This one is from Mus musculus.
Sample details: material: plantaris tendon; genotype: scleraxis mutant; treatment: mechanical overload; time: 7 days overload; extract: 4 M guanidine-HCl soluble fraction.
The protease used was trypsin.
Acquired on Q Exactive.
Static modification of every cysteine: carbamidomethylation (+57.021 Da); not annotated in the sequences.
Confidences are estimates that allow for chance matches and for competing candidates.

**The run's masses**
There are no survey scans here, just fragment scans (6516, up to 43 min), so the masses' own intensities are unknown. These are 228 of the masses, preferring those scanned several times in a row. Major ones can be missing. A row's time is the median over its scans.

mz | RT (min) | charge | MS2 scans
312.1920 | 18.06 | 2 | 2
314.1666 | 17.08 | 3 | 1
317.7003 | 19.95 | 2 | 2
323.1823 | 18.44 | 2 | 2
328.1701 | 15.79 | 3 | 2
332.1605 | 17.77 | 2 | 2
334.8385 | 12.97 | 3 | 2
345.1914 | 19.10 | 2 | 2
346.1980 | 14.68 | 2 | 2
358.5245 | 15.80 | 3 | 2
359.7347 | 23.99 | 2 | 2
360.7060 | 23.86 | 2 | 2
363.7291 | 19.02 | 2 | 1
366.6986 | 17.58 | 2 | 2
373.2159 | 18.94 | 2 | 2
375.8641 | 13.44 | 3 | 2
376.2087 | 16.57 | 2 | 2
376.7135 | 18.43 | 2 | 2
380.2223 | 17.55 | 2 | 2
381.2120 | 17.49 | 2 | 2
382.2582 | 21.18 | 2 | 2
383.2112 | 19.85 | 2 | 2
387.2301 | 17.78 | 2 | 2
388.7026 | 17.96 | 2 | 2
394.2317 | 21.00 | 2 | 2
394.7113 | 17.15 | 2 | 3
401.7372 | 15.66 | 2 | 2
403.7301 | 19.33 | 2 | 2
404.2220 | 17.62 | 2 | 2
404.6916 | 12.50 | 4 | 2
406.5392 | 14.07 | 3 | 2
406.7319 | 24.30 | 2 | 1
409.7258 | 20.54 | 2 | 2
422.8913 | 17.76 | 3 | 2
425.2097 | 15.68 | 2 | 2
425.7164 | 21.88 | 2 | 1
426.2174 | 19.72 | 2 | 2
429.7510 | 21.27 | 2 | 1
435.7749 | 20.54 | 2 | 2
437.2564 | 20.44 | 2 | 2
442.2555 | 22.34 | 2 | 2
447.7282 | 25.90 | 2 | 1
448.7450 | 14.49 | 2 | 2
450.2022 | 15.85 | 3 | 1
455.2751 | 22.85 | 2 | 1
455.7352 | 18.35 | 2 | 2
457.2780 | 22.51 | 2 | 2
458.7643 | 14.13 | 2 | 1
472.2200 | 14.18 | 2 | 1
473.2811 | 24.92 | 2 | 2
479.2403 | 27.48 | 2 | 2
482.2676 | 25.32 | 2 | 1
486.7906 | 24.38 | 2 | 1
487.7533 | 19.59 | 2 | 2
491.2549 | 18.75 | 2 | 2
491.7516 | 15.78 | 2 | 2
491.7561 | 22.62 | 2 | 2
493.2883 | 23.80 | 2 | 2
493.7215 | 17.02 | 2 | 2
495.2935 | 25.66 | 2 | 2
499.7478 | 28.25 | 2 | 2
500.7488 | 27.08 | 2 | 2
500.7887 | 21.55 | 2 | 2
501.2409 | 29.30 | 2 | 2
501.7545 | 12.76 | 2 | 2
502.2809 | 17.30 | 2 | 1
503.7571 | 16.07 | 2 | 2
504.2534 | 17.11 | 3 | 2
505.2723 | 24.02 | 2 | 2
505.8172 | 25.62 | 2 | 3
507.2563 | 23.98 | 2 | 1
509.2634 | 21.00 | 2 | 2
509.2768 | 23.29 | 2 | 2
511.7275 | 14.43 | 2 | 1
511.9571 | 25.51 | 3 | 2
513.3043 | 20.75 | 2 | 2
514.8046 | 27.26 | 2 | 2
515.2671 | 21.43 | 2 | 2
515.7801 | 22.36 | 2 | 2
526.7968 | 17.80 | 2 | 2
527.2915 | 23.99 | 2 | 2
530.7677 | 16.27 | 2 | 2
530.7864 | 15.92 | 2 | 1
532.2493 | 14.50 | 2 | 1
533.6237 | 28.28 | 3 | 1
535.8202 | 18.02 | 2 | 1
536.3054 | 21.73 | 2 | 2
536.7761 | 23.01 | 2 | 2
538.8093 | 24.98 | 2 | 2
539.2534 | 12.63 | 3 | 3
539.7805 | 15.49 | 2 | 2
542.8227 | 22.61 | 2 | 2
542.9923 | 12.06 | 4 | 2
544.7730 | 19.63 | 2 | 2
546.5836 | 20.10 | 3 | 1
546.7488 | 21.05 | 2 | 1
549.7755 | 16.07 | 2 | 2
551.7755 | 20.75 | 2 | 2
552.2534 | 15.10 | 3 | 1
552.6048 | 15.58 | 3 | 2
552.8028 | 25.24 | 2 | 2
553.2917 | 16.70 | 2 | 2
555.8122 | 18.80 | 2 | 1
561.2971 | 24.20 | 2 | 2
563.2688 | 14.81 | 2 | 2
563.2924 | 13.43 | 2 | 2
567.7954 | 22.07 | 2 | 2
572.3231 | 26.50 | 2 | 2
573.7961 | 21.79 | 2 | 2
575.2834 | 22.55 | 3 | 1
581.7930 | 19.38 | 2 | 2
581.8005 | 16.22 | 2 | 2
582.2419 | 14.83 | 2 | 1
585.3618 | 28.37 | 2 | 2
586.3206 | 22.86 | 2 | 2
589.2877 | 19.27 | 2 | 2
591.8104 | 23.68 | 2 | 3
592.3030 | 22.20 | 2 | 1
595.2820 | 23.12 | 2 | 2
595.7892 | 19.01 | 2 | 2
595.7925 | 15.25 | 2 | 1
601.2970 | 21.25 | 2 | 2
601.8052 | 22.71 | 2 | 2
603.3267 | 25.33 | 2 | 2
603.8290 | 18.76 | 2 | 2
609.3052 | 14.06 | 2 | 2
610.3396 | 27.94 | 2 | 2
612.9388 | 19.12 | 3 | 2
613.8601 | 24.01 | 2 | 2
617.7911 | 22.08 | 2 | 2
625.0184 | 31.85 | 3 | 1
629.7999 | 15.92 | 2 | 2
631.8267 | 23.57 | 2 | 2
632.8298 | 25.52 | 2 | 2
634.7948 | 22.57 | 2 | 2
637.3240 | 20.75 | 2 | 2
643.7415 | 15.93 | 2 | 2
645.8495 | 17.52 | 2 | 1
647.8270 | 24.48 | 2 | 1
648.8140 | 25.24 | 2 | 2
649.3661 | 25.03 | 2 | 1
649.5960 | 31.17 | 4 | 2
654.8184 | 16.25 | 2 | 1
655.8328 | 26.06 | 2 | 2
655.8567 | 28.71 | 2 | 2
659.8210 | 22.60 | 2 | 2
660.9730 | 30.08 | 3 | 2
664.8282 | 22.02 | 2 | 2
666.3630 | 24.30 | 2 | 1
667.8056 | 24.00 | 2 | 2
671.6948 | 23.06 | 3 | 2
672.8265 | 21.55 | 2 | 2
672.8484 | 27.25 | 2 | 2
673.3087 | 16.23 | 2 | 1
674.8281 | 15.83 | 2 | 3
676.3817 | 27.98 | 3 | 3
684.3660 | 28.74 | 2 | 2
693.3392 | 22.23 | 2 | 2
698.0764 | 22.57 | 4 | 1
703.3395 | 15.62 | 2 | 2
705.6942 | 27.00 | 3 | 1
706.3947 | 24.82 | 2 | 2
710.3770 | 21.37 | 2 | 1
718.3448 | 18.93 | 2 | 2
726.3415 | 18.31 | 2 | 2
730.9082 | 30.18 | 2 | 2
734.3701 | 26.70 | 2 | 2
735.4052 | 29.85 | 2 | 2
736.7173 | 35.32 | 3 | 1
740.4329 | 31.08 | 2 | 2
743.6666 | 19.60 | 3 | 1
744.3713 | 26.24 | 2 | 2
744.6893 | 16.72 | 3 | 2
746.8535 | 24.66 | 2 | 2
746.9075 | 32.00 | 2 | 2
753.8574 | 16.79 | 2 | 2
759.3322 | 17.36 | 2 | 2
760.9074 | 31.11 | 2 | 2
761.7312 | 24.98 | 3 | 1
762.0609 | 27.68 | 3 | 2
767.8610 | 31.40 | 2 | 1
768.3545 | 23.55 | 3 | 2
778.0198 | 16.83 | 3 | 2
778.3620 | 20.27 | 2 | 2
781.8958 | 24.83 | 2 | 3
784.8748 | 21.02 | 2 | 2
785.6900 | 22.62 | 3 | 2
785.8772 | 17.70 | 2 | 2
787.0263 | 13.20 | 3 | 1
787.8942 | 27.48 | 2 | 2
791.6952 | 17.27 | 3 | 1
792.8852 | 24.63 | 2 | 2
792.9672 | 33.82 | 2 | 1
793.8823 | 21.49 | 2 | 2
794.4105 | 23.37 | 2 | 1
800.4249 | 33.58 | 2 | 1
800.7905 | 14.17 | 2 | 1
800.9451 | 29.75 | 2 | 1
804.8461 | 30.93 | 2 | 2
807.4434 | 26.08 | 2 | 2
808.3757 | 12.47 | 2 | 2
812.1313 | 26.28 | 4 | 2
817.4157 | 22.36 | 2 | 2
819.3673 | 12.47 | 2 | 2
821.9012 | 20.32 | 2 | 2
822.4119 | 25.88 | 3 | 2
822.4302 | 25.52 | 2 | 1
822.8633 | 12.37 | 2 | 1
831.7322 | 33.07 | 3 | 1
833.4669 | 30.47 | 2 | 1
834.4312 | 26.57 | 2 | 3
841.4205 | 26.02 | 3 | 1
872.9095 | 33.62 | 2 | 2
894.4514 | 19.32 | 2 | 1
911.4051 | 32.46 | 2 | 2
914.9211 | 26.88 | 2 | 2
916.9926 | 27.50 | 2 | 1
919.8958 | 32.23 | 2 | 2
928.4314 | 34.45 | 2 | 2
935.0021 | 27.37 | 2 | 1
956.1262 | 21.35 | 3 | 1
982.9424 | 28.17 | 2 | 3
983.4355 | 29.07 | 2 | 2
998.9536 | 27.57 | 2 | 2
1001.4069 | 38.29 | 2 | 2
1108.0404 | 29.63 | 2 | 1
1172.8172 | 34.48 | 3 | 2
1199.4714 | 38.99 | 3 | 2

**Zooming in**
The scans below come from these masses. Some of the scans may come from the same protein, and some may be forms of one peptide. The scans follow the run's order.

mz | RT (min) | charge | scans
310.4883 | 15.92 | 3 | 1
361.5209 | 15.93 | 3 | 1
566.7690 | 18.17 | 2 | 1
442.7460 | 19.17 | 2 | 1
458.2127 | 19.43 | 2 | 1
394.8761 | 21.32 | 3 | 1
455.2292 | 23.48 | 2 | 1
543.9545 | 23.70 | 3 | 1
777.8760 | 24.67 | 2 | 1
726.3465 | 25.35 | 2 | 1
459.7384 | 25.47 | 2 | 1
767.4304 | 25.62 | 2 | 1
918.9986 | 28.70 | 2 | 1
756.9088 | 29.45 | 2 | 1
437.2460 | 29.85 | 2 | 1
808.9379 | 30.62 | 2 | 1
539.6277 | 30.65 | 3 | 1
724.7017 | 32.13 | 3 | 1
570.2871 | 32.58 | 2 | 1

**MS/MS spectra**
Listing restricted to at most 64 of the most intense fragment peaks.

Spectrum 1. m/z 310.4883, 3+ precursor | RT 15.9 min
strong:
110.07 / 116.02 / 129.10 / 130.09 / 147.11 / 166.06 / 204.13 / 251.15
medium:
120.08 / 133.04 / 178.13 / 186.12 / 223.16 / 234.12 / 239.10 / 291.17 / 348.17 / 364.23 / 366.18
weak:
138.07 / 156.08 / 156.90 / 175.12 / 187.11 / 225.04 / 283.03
Interpreted peaks:
mz,ion
147.11,y1 +K
204.13,y2 +G
291.17,y3 +S
251.15,b2 +IH
364.23,b3 +L
129.10,y1-H2O
130.09,y1-NH3
186.12,y2-H2O
187.11,y2-NH3
223.16,a2
366.18,internal HLD
110.07,immonium H
133.04,immonium C(cam)
Leading candidate: IHLDCSGK
Match confidence: secure, 98%
Protein: Myosin-binding protein C, fast-type (Mybpc2, Q5XKE0)

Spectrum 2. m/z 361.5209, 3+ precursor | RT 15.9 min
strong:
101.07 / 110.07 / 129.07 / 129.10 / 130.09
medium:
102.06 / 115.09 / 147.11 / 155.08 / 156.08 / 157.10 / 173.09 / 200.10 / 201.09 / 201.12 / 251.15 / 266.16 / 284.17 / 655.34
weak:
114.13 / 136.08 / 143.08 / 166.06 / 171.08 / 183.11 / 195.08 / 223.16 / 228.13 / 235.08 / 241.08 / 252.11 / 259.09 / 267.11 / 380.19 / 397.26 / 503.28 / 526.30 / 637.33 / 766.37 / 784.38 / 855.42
Interpreted peaks:
mz,ion
147.11,y1 +K
284.17,y2 +H
397.26,y3 +L
526.30,y4 +E
655.34,y5 +E
784.38,y6 +E
855.42,y7 +A
157.10,b2 +VG
228.13,b3 +A
130.09,y1-NH3
266.16,y2-H2O
637.33,y5-H2O
766.37,y6-H2O
129.10,a2
101.07,internal GA-CO
115.09,internal AA-CO
129.07,internal GA
143.08,internal AA
173.09,internal AE-CO
200.10,internal GAA
201.09,internal AE
223.16,internal LH-CO
241.08,internal EE-H2O
251.15,internal LH
259.09,internal EE
380.19,internal ELH
102.06,immonium E
110.07,immonium H
Leading candidate: VGAAEEELHK
Match confidence: secure, 99%
Protein: Ribosome-binding protein 1 (Rrbp1, Q99PL5)

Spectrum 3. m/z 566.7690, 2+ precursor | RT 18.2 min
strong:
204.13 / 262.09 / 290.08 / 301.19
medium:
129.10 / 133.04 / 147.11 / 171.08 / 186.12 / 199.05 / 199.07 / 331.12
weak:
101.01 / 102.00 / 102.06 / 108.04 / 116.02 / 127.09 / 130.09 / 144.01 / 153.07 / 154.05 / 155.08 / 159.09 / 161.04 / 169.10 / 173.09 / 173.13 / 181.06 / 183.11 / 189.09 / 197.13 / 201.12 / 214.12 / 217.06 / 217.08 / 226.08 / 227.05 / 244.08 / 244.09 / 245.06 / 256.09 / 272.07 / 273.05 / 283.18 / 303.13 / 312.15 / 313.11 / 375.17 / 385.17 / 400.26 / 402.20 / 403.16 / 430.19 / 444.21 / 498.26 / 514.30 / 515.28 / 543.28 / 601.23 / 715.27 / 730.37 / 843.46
Interpreted peaks:
mz,ion
147.11,y1 +K
204.13,y2 +G
301.19,y3 +P
400.26,y4 +V
514.30,y5 +N
730.37,y7 +SE
843.46,y8 +I
290.08,b2 +CE
403.16,b3 +I
129.10,y1-H2O
130.09,y1-NH3
186.12,y2-H2O
283.18,y3-H2O
272.07,b2-H2O
601.23,b5-H2O
715.27,b6-H2O
133.04,a1
262.09,a2
375.17,a3
127.09,internal PG-CO
155.08,internal PG
173.13,internal IS-CO
183.11,internal IS-H2O
189.09,internal SE-CO
197.13,internal VP
199.07,internal SE-H2O
201.12,internal IS
214.12,internal NV
217.08,internal SE
226.08,internal EN-H2O
244.09,internal EN
313.11,internal SEN-H2O
331.12,internal SEN
430.19,internal SENV
444.21,internal ISEN
102.06,immonium E
Leading candidate: CEISENVPGK
Match confidence: secure, 99%
Protein: Myosin-binding protein C, slow-type (Mybpc1, A0A571BEN1)

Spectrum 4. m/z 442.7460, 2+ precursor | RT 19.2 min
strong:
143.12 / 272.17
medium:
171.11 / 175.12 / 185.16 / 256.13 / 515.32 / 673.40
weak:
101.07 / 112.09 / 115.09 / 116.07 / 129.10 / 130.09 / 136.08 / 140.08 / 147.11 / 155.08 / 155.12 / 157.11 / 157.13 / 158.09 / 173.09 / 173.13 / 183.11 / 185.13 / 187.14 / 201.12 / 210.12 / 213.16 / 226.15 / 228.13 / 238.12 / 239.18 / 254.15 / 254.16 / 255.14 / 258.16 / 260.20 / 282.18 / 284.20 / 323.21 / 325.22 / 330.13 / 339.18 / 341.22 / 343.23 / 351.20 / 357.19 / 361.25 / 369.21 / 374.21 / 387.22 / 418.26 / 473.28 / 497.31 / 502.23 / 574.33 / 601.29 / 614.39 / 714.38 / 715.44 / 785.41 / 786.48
Interpreted peaks:
mz,ion
175.12,y1 +R
272.17,y2 +P
502.23,y4 +DD
601.29,y5 +V
714.38,y6 +I
785.41,y7 +A
171.11,b2 +VA
284.20,b3 +I
157.11,y1-H2O
158.09,y1-NH3
254.16,y2-H2O
255.14,y2-NH3
143.12,a2
157.13,internal AI-CO
185.13,internal AI
185.16,internal IV-CO
213.16,internal IV
330.13,internal VDD
112.09,immonium R-NH3
Leading candidate: VAIVDDPR
Match confidence: secure, 99%
Protein: Myosin-binding protein C, slow-type (Mybpc1, A0A571BEN1)

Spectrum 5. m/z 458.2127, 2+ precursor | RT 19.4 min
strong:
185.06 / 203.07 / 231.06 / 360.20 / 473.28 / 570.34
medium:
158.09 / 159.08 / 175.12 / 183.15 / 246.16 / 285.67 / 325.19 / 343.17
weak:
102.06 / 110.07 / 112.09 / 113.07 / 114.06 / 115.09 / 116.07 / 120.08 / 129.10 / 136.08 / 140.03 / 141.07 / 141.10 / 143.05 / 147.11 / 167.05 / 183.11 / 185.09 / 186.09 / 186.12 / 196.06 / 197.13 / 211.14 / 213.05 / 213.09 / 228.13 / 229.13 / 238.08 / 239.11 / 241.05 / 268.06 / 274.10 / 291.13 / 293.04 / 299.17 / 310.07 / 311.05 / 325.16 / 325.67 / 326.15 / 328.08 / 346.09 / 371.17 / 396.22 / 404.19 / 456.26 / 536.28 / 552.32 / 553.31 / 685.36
Interpreted peaks:
mz,ion
175.12,y1 +R
246.16,y2 +A
360.20,y3 +N
473.28,y4 +L
570.34,y5 +P
285.67,y5 2+
685.36,y6 +D
231.06,b2 +DD
346.09,b3 +D
158.09,y1-NH3
229.13,y2-NH3
343.17,y3-NH3
456.26,y4-NH3
553.31,y5-NH3
213.05,b2-H2O
328.08,b3-H2O
203.07,a2
183.15,internal PL-CO
185.09,internal DP-CO
186.09,internal NA
211.14,internal PL
213.09,internal DP
228.13,internal LN
299.17,internal LNA
325.19,internal PLN
396.22,internal PLNA
112.09,immonium R-NH3
Leading candidate: DDDPLNAR
Match confidence: secure, 99%
Protein: Collagen alpha-2(VI) chain (Col6a2, Q02788)

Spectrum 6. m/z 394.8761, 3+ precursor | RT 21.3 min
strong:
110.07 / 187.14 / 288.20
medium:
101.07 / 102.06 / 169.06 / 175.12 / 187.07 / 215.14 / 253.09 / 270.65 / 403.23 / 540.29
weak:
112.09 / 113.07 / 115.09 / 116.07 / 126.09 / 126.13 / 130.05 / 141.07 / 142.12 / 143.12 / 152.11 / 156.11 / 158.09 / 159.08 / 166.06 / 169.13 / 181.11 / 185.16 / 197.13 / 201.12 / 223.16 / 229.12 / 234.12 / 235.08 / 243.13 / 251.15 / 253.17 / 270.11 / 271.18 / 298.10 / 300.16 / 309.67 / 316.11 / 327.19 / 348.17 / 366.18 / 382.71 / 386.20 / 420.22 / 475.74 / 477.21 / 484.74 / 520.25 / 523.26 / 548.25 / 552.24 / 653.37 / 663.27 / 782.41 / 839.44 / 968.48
Interpreted peaks:
mz,ion
175.12,y1 +R
288.20,y2 +L
403.23,y3 +D
540.29,y4 +H
270.65,y4 2+
653.37,y5 +L
327.19,y5 2+
782.41,y6 +E
839.44,y7 +G
420.22,y7 2+
968.48,y8 +E
484.74,y8 2+
215.14,b2 +TL
158.09,y1-NH3
271.18,y2-NH3
386.20,y3-NH3
523.26,y4-NH3
382.71,y6-H2O 2+
475.74,y8-H2O 2+
197.13,b2-H2O
187.14,a2
159.08,internal EG-CO
169.06,internal EG-H2O
187.07,internal EG
201.12,internal DL-CO
223.16,internal LH-CO
229.12,internal DL
243.13,internal LE
251.15,internal LH
253.09,internal HD
298.10,internal EGE-H2O
300.16,internal LEG
316.11,internal EGE
366.18,internal LHD
102.06,immonium E
110.07,immonium H
112.09,immonium R-NH3
Leading candidate: TLEGELHDLR
Match confidence: secure, 99%
Protein: Prelamin-A/C (Lmna, P48678)

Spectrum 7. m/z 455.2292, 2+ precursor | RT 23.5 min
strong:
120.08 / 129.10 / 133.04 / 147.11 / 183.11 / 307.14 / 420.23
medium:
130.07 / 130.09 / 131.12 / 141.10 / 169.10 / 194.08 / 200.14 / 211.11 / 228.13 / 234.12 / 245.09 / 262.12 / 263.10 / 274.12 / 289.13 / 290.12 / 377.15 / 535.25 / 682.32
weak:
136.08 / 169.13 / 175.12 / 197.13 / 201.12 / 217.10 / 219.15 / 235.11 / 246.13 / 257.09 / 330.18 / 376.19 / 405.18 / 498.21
Interpreted peaks:
mz,ion
147.11,y1 +K
307.14,y2 +C
420.23,y3 +L
535.25,y4 +D
682.32,y5 +F
228.13,b2 +LN
129.10,y1-H2O
130.09,y1-NH3
289.13,y2-H2O
290.12,y2-NH3
211.11,b2-NH3
200.14,a2
234.12,internal NF-CO
235.11,internal FD-CO
246.13,internal LC-CO
262.12,internal NF
263.10,internal FD
274.12,internal LC
376.19,internal FDL
377.15,internal NFD
120.08,immonium F
133.04,immonium C(cam)
Leading candidate: LNFDLCK
Match confidence: secure, 99%
Protein: Myosin-binding protein C, slow-type (Mybpc1, A0A571BEN1)

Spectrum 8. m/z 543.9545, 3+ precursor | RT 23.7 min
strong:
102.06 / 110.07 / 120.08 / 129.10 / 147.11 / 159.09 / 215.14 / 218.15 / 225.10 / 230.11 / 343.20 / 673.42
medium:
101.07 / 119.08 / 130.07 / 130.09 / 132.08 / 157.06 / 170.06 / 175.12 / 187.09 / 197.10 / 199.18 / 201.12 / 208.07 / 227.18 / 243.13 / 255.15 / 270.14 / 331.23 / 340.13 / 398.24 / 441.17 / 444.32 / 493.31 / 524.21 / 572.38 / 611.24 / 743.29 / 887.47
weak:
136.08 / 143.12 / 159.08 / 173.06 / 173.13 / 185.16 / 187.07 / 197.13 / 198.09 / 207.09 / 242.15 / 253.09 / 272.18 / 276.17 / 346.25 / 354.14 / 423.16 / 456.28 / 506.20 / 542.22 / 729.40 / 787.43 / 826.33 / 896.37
Interpreted peaks:
mz,ion
147.11,y1 +K
218.15,y2 +A
331.23,y3 +L
444.32,y4 +L
572.38,y5 +Q
673.42,y6 +T
225.10,b2 +SH
340.13,b3 +D
441.17,b4 +T
542.22,b5 +T
743.29,b7 +SN
129.10,y1-H2O
130.09,y1-NH3
201.12,y2-NH3
207.09,b2-H2O
423.16,b4-H2O
524.21,b5-H2O
611.24,b6-H2O
826.33,b8-H2O
197.10,a2
343.20,internal LTQ
354.14,internal HDT
456.28,internal LTQL
101.07,immonium Q
110.07,immonium H
Leading candidate: SHDTTSNTLTQLLAK
Match confidence: secure, 99%
Protein: Caveolae-associated protein 3 (Cavin3, Q91VJ2)

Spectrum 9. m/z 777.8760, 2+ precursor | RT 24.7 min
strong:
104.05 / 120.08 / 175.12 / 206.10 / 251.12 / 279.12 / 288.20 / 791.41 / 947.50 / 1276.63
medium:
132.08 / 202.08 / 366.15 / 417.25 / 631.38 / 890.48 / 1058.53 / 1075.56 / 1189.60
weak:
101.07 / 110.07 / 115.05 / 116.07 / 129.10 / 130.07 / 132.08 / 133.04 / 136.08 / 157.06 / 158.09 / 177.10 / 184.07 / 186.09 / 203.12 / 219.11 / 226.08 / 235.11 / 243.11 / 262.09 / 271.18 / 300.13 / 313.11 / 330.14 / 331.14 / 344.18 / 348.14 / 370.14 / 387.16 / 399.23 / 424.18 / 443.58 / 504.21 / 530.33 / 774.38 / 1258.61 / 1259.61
Interpreted peaks:
mz,ion
175.12,y1 +R
288.20,y2 +I
417.25,y3 +E
530.33,y4 +L
631.38,y5 +T
791.41,y6 +C
890.48,y7 +V
947.50,y8 +G
1075.56,y9 +Q
1189.60,y10 +N
1276.63,y11 +S
279.12,b2 +MF
366.15,b3 +S
158.09,y1-NH3
271.18,y2-NH3
399.23,y3-H2O
774.38,y6-NH3
1058.53,y9-NH3
1258.61,y11-H2O
1259.61,y11-NH3
348.14,b3-H2O
251.12,a2
184.07,internal SN-H2O
186.09,internal QG
202.08,internal SN
235.11,internal FS
243.11,internal NQ
262.09,internal CT
300.13,internal NQG
330.14,internal SNQ
344.18,internal TLE
387.16,internal SNQG
504.21,internal CTLE
101.07,immonium Q
104.05,immonium M
120.08,immonium F
133.04,immonium C(cam)
Leading candidate: MFSNQGVCTLEIR
Match confidence: secure, 99%
Protein: Myosin-binding protein C, slow-type (Mybpc1, A0A571BEN1)

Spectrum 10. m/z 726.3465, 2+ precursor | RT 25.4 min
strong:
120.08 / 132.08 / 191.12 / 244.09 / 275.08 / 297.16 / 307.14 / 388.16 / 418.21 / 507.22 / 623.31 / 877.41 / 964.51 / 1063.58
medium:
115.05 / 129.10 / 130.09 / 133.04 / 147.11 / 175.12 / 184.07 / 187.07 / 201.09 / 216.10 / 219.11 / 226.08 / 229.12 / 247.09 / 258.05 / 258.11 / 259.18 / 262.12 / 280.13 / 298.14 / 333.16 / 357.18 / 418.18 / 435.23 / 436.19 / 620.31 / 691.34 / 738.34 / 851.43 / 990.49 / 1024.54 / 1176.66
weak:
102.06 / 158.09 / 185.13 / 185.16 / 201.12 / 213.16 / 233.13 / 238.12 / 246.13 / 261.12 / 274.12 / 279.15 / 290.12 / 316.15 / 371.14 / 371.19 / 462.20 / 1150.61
Interpreted peaks:
mz,ion
147.11,y1 +K
307.14,y2 +C
436.19,y3 +E
507.22,y4 +A
620.31,y5 +L
691.34,y6 +A
877.41,y8 +GE
990.49,y9 +L
219.11,b2 +AF
333.16,b3 +N
462.20,b4 +E
129.10,y1-H2O
130.09,y1-NH3
290.12,y2-NH3
418.18,y3-H2O
191.12,a2
258.11,internal GEA
357.18,internal NEL
371.19,internal LGEA
102.06,immonium E
120.08,immonium F
133.04,immonium C(cam)
Leading candidate: AFNELGEALAECK
Match confidence: secure, 99%
Protein: Myosin-binding protein C, fast-type (Mybpc2, Q5XKE0)

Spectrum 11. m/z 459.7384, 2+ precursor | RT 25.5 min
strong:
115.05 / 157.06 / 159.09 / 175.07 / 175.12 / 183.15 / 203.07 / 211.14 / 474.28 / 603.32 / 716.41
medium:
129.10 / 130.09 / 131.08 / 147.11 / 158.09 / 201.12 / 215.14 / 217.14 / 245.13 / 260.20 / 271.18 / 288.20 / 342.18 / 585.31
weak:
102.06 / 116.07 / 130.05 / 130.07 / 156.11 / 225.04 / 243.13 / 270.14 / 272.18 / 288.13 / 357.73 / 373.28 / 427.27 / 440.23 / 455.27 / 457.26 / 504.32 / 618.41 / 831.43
Interpreted peaks:
mz,ion
175.12,y1 +R
288.20,y2 +L
474.28,y3 +W
603.32,y4 +E
716.41,y5 +L
831.43,y6 +D
203.07,b2 +SD
158.09,y1-NH3
271.18,y2-NH3
457.26,y3-NH3
585.31,y4-H2O
175.07,a2
215.14,internal LE-CO
243.13,internal LE
102.06,immonium E
159.09,immonium W
Leading candidate: SDLEWLR
Match confidence: secure, 99%
Protein: Nebulin (Neb, A0A571BF58)

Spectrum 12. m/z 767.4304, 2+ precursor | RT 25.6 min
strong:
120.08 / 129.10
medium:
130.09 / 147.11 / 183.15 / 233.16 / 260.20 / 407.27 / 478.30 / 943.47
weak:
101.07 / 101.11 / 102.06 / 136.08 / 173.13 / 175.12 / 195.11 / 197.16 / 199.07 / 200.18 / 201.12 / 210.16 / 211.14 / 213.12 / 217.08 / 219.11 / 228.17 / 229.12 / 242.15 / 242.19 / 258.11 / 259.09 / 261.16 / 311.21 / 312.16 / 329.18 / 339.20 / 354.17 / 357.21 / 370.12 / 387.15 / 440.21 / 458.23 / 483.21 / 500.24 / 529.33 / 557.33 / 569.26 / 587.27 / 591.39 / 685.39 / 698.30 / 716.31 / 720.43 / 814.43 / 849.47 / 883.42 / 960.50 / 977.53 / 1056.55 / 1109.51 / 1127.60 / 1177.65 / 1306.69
Interpreted peaks:
mz,ion
147.11,y1 +K
260.20,y2 +L
407.27,y3 +F
478.30,y4 +A
591.39,y5 +I
720.43,y6 +E
849.47,y7 +E
977.53,y8 +Q
1177.65,y10 +SL
1306.69,y11 +E
228.17,b2 +KV
357.21,b3 +E
557.33,b5 +SL
685.39,b6 +Q
814.43,b7 +E
943.47,b8 +E
1056.55,b9 +I
1127.60,b10 +A
129.10,y1-H2O
130.09,y1-NH3
242.19,y2-H2O
960.50,y8-NH3
210.16,b2-H2O
211.14,b2-NH3
339.20,b3-H2O
101.11,a1
200.18,a2
529.33,a5
173.13,internal SL-CO
199.07,internal ES-H2O
201.12,internal SL
217.08,internal ES
219.11,internal AF
229.12,internal VE
233.16,internal FL-CO
242.15,internal LQ
258.11,internal QE
259.09,internal EE
261.16,internal FL
329.18,internal SLQ
387.15,internal QEE
458.23,internal ESLQ
500.24,internal LQEE
101.07,immonium Q
102.06,immonium E
120.08,immonium F
Leading candidate: KVESLQEEIAFLK
Match confidence: secure, 99%
Protein: Vimentin (Vim, P20152)

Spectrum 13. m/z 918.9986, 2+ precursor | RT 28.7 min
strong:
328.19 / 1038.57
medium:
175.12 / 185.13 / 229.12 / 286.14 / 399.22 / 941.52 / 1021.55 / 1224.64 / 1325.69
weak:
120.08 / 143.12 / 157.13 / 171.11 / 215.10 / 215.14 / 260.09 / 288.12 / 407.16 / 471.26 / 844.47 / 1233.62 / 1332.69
Interpreted peaks:
mz,ion
175.12,y1 +R
844.47,y7
941.52,y8 +P
471.26,y8 2+
1038.57,y9 +P
1224.64,y11 +GE
1325.69,y12 +T
229.12,b2 +LD
328.19,b3 +V
399.22,b4 +A
1021.55,y9-NH3
143.12,internal VA-CO
157.13,internal AI-CO
171.11,internal VA
185.13,internal AI
215.10,internal DV
215.14,internal IT
286.14,internal DVA
288.12,internal TGE
Leading candidate: LDVAITGEPPPTATWLR
Match confidence: secure, 99%
Protein: Myosin-binding protein C, fast-type (Mybpc2, Q5XKE0)

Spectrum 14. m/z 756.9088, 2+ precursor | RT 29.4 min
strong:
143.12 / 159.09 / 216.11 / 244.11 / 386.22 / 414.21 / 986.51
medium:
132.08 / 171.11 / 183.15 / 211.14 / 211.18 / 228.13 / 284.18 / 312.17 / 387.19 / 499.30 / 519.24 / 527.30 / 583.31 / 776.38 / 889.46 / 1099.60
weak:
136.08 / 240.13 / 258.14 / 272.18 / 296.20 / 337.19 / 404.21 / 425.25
Interpreted peaks:
mz,ion
404.21,y3 +QEK
519.24,y4 +D
776.38,y7 +GSL
889.46,y8 +I
986.51,y9 +P
1099.60,y10 +I
171.11,b2 +GI
228.13,b3 +G
414.21,b4 +W
527.30,b5 +I
258.14,y2-H2O
387.19,y3-NH3
143.12,a2
386.22,a4
499.30,a5
183.15,internal IP-CO
211.14,internal IP
216.11,internal GW-CO
244.11,internal GW
583.31,internal PIGSLD
159.09,immonium W
Leading candidate: GIGWIPIGSLDQEK
Match confidence: secure, 99%
Protein: Nebulin (Neb, A0A571BF58)

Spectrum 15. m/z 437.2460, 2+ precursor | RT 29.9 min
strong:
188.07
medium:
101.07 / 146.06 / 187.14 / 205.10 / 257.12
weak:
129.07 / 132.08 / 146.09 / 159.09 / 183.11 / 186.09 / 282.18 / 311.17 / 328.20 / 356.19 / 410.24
Interpreted peaks:
mz,ion
205.10,y1 +W
129.07,b2 +AG
257.12,b3 +Q
356.19,b4 +V
101.07,a2
328.20,a4
159.09,immonium W
Leading candidate: AGQVVTIW
Match confidence: secure, 98%
Protein: Prelamin-A/C (Lmna, P48678)

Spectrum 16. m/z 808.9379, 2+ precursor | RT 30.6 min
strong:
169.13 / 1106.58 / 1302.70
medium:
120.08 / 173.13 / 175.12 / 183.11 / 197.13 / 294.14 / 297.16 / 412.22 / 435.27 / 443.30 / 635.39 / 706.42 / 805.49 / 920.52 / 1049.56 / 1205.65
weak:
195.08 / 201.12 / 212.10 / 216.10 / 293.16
Interpreted peaks:
mz,ion
175.12,y1 +R
435.27,y3 +FL
635.39,y5 +SI
706.42,y6 +A
805.49,y7 +V
920.52,y8 +D
1049.56,y9 +E
1106.58,y10 +G
1205.65,y11 +V
1302.70,y12 +P
201.12,b2 +VT
412.22,b4 +NP
183.11,b2-H2O
297.16,b3-H2O
173.13,a2
169.13,internal PV-CO
197.13,internal PV
212.10,internal NP
216.10,internal TN
120.08,immonium F
Leading candidate: VTNPVGEDVASIFLR
Match confidence: secure, 99%
Protein: Myosin-binding protein C, fast-type (Mybpc2, Q5XKE0)

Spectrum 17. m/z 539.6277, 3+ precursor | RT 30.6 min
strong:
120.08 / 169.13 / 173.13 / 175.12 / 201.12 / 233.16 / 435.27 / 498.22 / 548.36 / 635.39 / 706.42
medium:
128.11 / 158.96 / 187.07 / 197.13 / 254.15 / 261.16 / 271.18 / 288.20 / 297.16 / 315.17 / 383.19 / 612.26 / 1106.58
The same neutral mass as scan 16, at another charge and at about the same time. Shared peaks include scan 16's b2, y1, y3, y5, y6 and y10.
Interpreted peaks:
mz,ion
175.12,y1 +R
288.20,y2 +L
435.27,y3 +F
548.36,y4 +I
635.39,y5 +S
706.42,y6 +A
1106.58,y10
201.12,b2 +VT
315.17,b3 +N
271.18,y2-NH3
297.16,b3-H2O
173.13,a2
169.13,internal PV-CO
187.07,internal GE
197.13,internal PV
233.16,internal IF-CO
254.15,internal PVG
261.16,internal IF
383.19,internal PVGE
498.22,internal PVGED
120.08,immonium F
Leading candidate: VTNPVGEDVASIFLR
Match confidence: secure, 99%
Protein: Myosin-binding protein C, fast-type (Mybpc2, Q5XKE0)

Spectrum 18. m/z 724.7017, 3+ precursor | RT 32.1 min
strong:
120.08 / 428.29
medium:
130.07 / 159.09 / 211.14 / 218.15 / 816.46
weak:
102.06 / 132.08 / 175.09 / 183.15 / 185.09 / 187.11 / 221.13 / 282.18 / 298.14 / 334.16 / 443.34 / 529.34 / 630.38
Interpreted peaks:
mz,ion
218.15,y2 +AK
428.29,y4 +PL
529.34,y5 +T
630.38,y6 +T
816.46,y7 +W
187.11,b2 +VS
298.14,b3-H2O
183.15,internal PL-CO
211.14,internal PL
282.18,internal PLA
334.16,internal FW
102.06,immonium E
120.08,immonium F
159.09,immonium W
Leading candidate: VSETTQDSLTFFWTTPLAK
Match confidence: probable, 90%
Protein: Tenascin (Tnc, Q80YX1)

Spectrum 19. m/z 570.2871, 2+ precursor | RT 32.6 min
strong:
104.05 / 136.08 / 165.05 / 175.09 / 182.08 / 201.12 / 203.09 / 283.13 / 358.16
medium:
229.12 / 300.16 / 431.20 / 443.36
Interpreted peaks:
mz,ion
182.08,y1 +Y
283.13,y2 +T
203.09,b2 +MA
431.20,b4 +LD
175.09,a2
201.12,internal LD-CO
229.12,internal LD
300.16,internal ALD
358.16,internal DIE
104.05,immonium M
136.08,immonium Y
Leading candidate: MALDIEIATY
Match confidence: probable, 90%
Protein: Vimentin (Vim, P20152) (or a close relative)

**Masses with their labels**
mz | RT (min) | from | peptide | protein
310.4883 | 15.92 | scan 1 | IHLDCSGK | Mybpc2
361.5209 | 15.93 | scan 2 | VGAAEEELHK | Rrbp1
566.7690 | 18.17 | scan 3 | CEISENVPGK | Mybpc1
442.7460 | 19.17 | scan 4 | VAIVDDPR | Mybpc1
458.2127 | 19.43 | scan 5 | DDDPLNAR | Col6a2
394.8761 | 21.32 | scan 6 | TLEGELHDLR | Lmna
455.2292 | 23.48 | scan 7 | LNFDLCK | Mybpc1
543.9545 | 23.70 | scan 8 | SHDTTSNTLTQLLAK | Cavin3
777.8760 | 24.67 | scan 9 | MFSNQGVCTLEIR | Mybpc1
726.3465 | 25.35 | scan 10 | AFNELGEALAECK | Mybpc2
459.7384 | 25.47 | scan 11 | SDLEWLR | Neb
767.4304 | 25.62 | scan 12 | KVESLQEEIAFLK | Vim
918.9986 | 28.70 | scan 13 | LDVAITGEPPPTATWLR | Mybpc2
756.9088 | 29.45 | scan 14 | GIGWIPIGSLDQEK | Neb
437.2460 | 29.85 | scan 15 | AGQVVTIW | Lmna
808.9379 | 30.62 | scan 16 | VTNPVGEDVASIFLR | Mybpc2
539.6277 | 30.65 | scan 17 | VTNPVGEDVASIFLR | Mybpc2
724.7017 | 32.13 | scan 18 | VSETTQDSLTFFWTTPLAK | Tnc
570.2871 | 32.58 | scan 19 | MALDIEIATY | Vim (or a close relative)

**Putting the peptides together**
- Scans 1, 10, 13, 16 and 17: 4 peptides of Myosin-binding protein C, fast-type (Mybpc2, Q5XKE0). These scans cover residues 536-543, 559-575, 615-629 and 1117-1129 of its 1136 residues.
- Scans 3, 4, 7 and 9: 4 peptides of Myosin-binding protein C, slow-type (Mybpc1, A0A571BEN1). These scans cover residues 441-450, 656-662, 1054-1061 and 1064-1076 of its 1139 residues.
- Scans 6 and 15: 2 peptides of Prelamin-A/C (Lmna, P48678). These scans cover residues 157-166 and 491-498 of its 665 residues.
- Scans 11 and 14: 2 peptides of Nebulin (Neb, A0A571BF58). These scans cover residues 1197-1210 and 2409-2415 of its 7523 residues.
- Scans 12 and 19: 2 peptides of Vimentin (Vim, P20152). These scans cover residues 223-235 and 391-400 of its 466 residues. 1 of the peptides could also come from a close relative.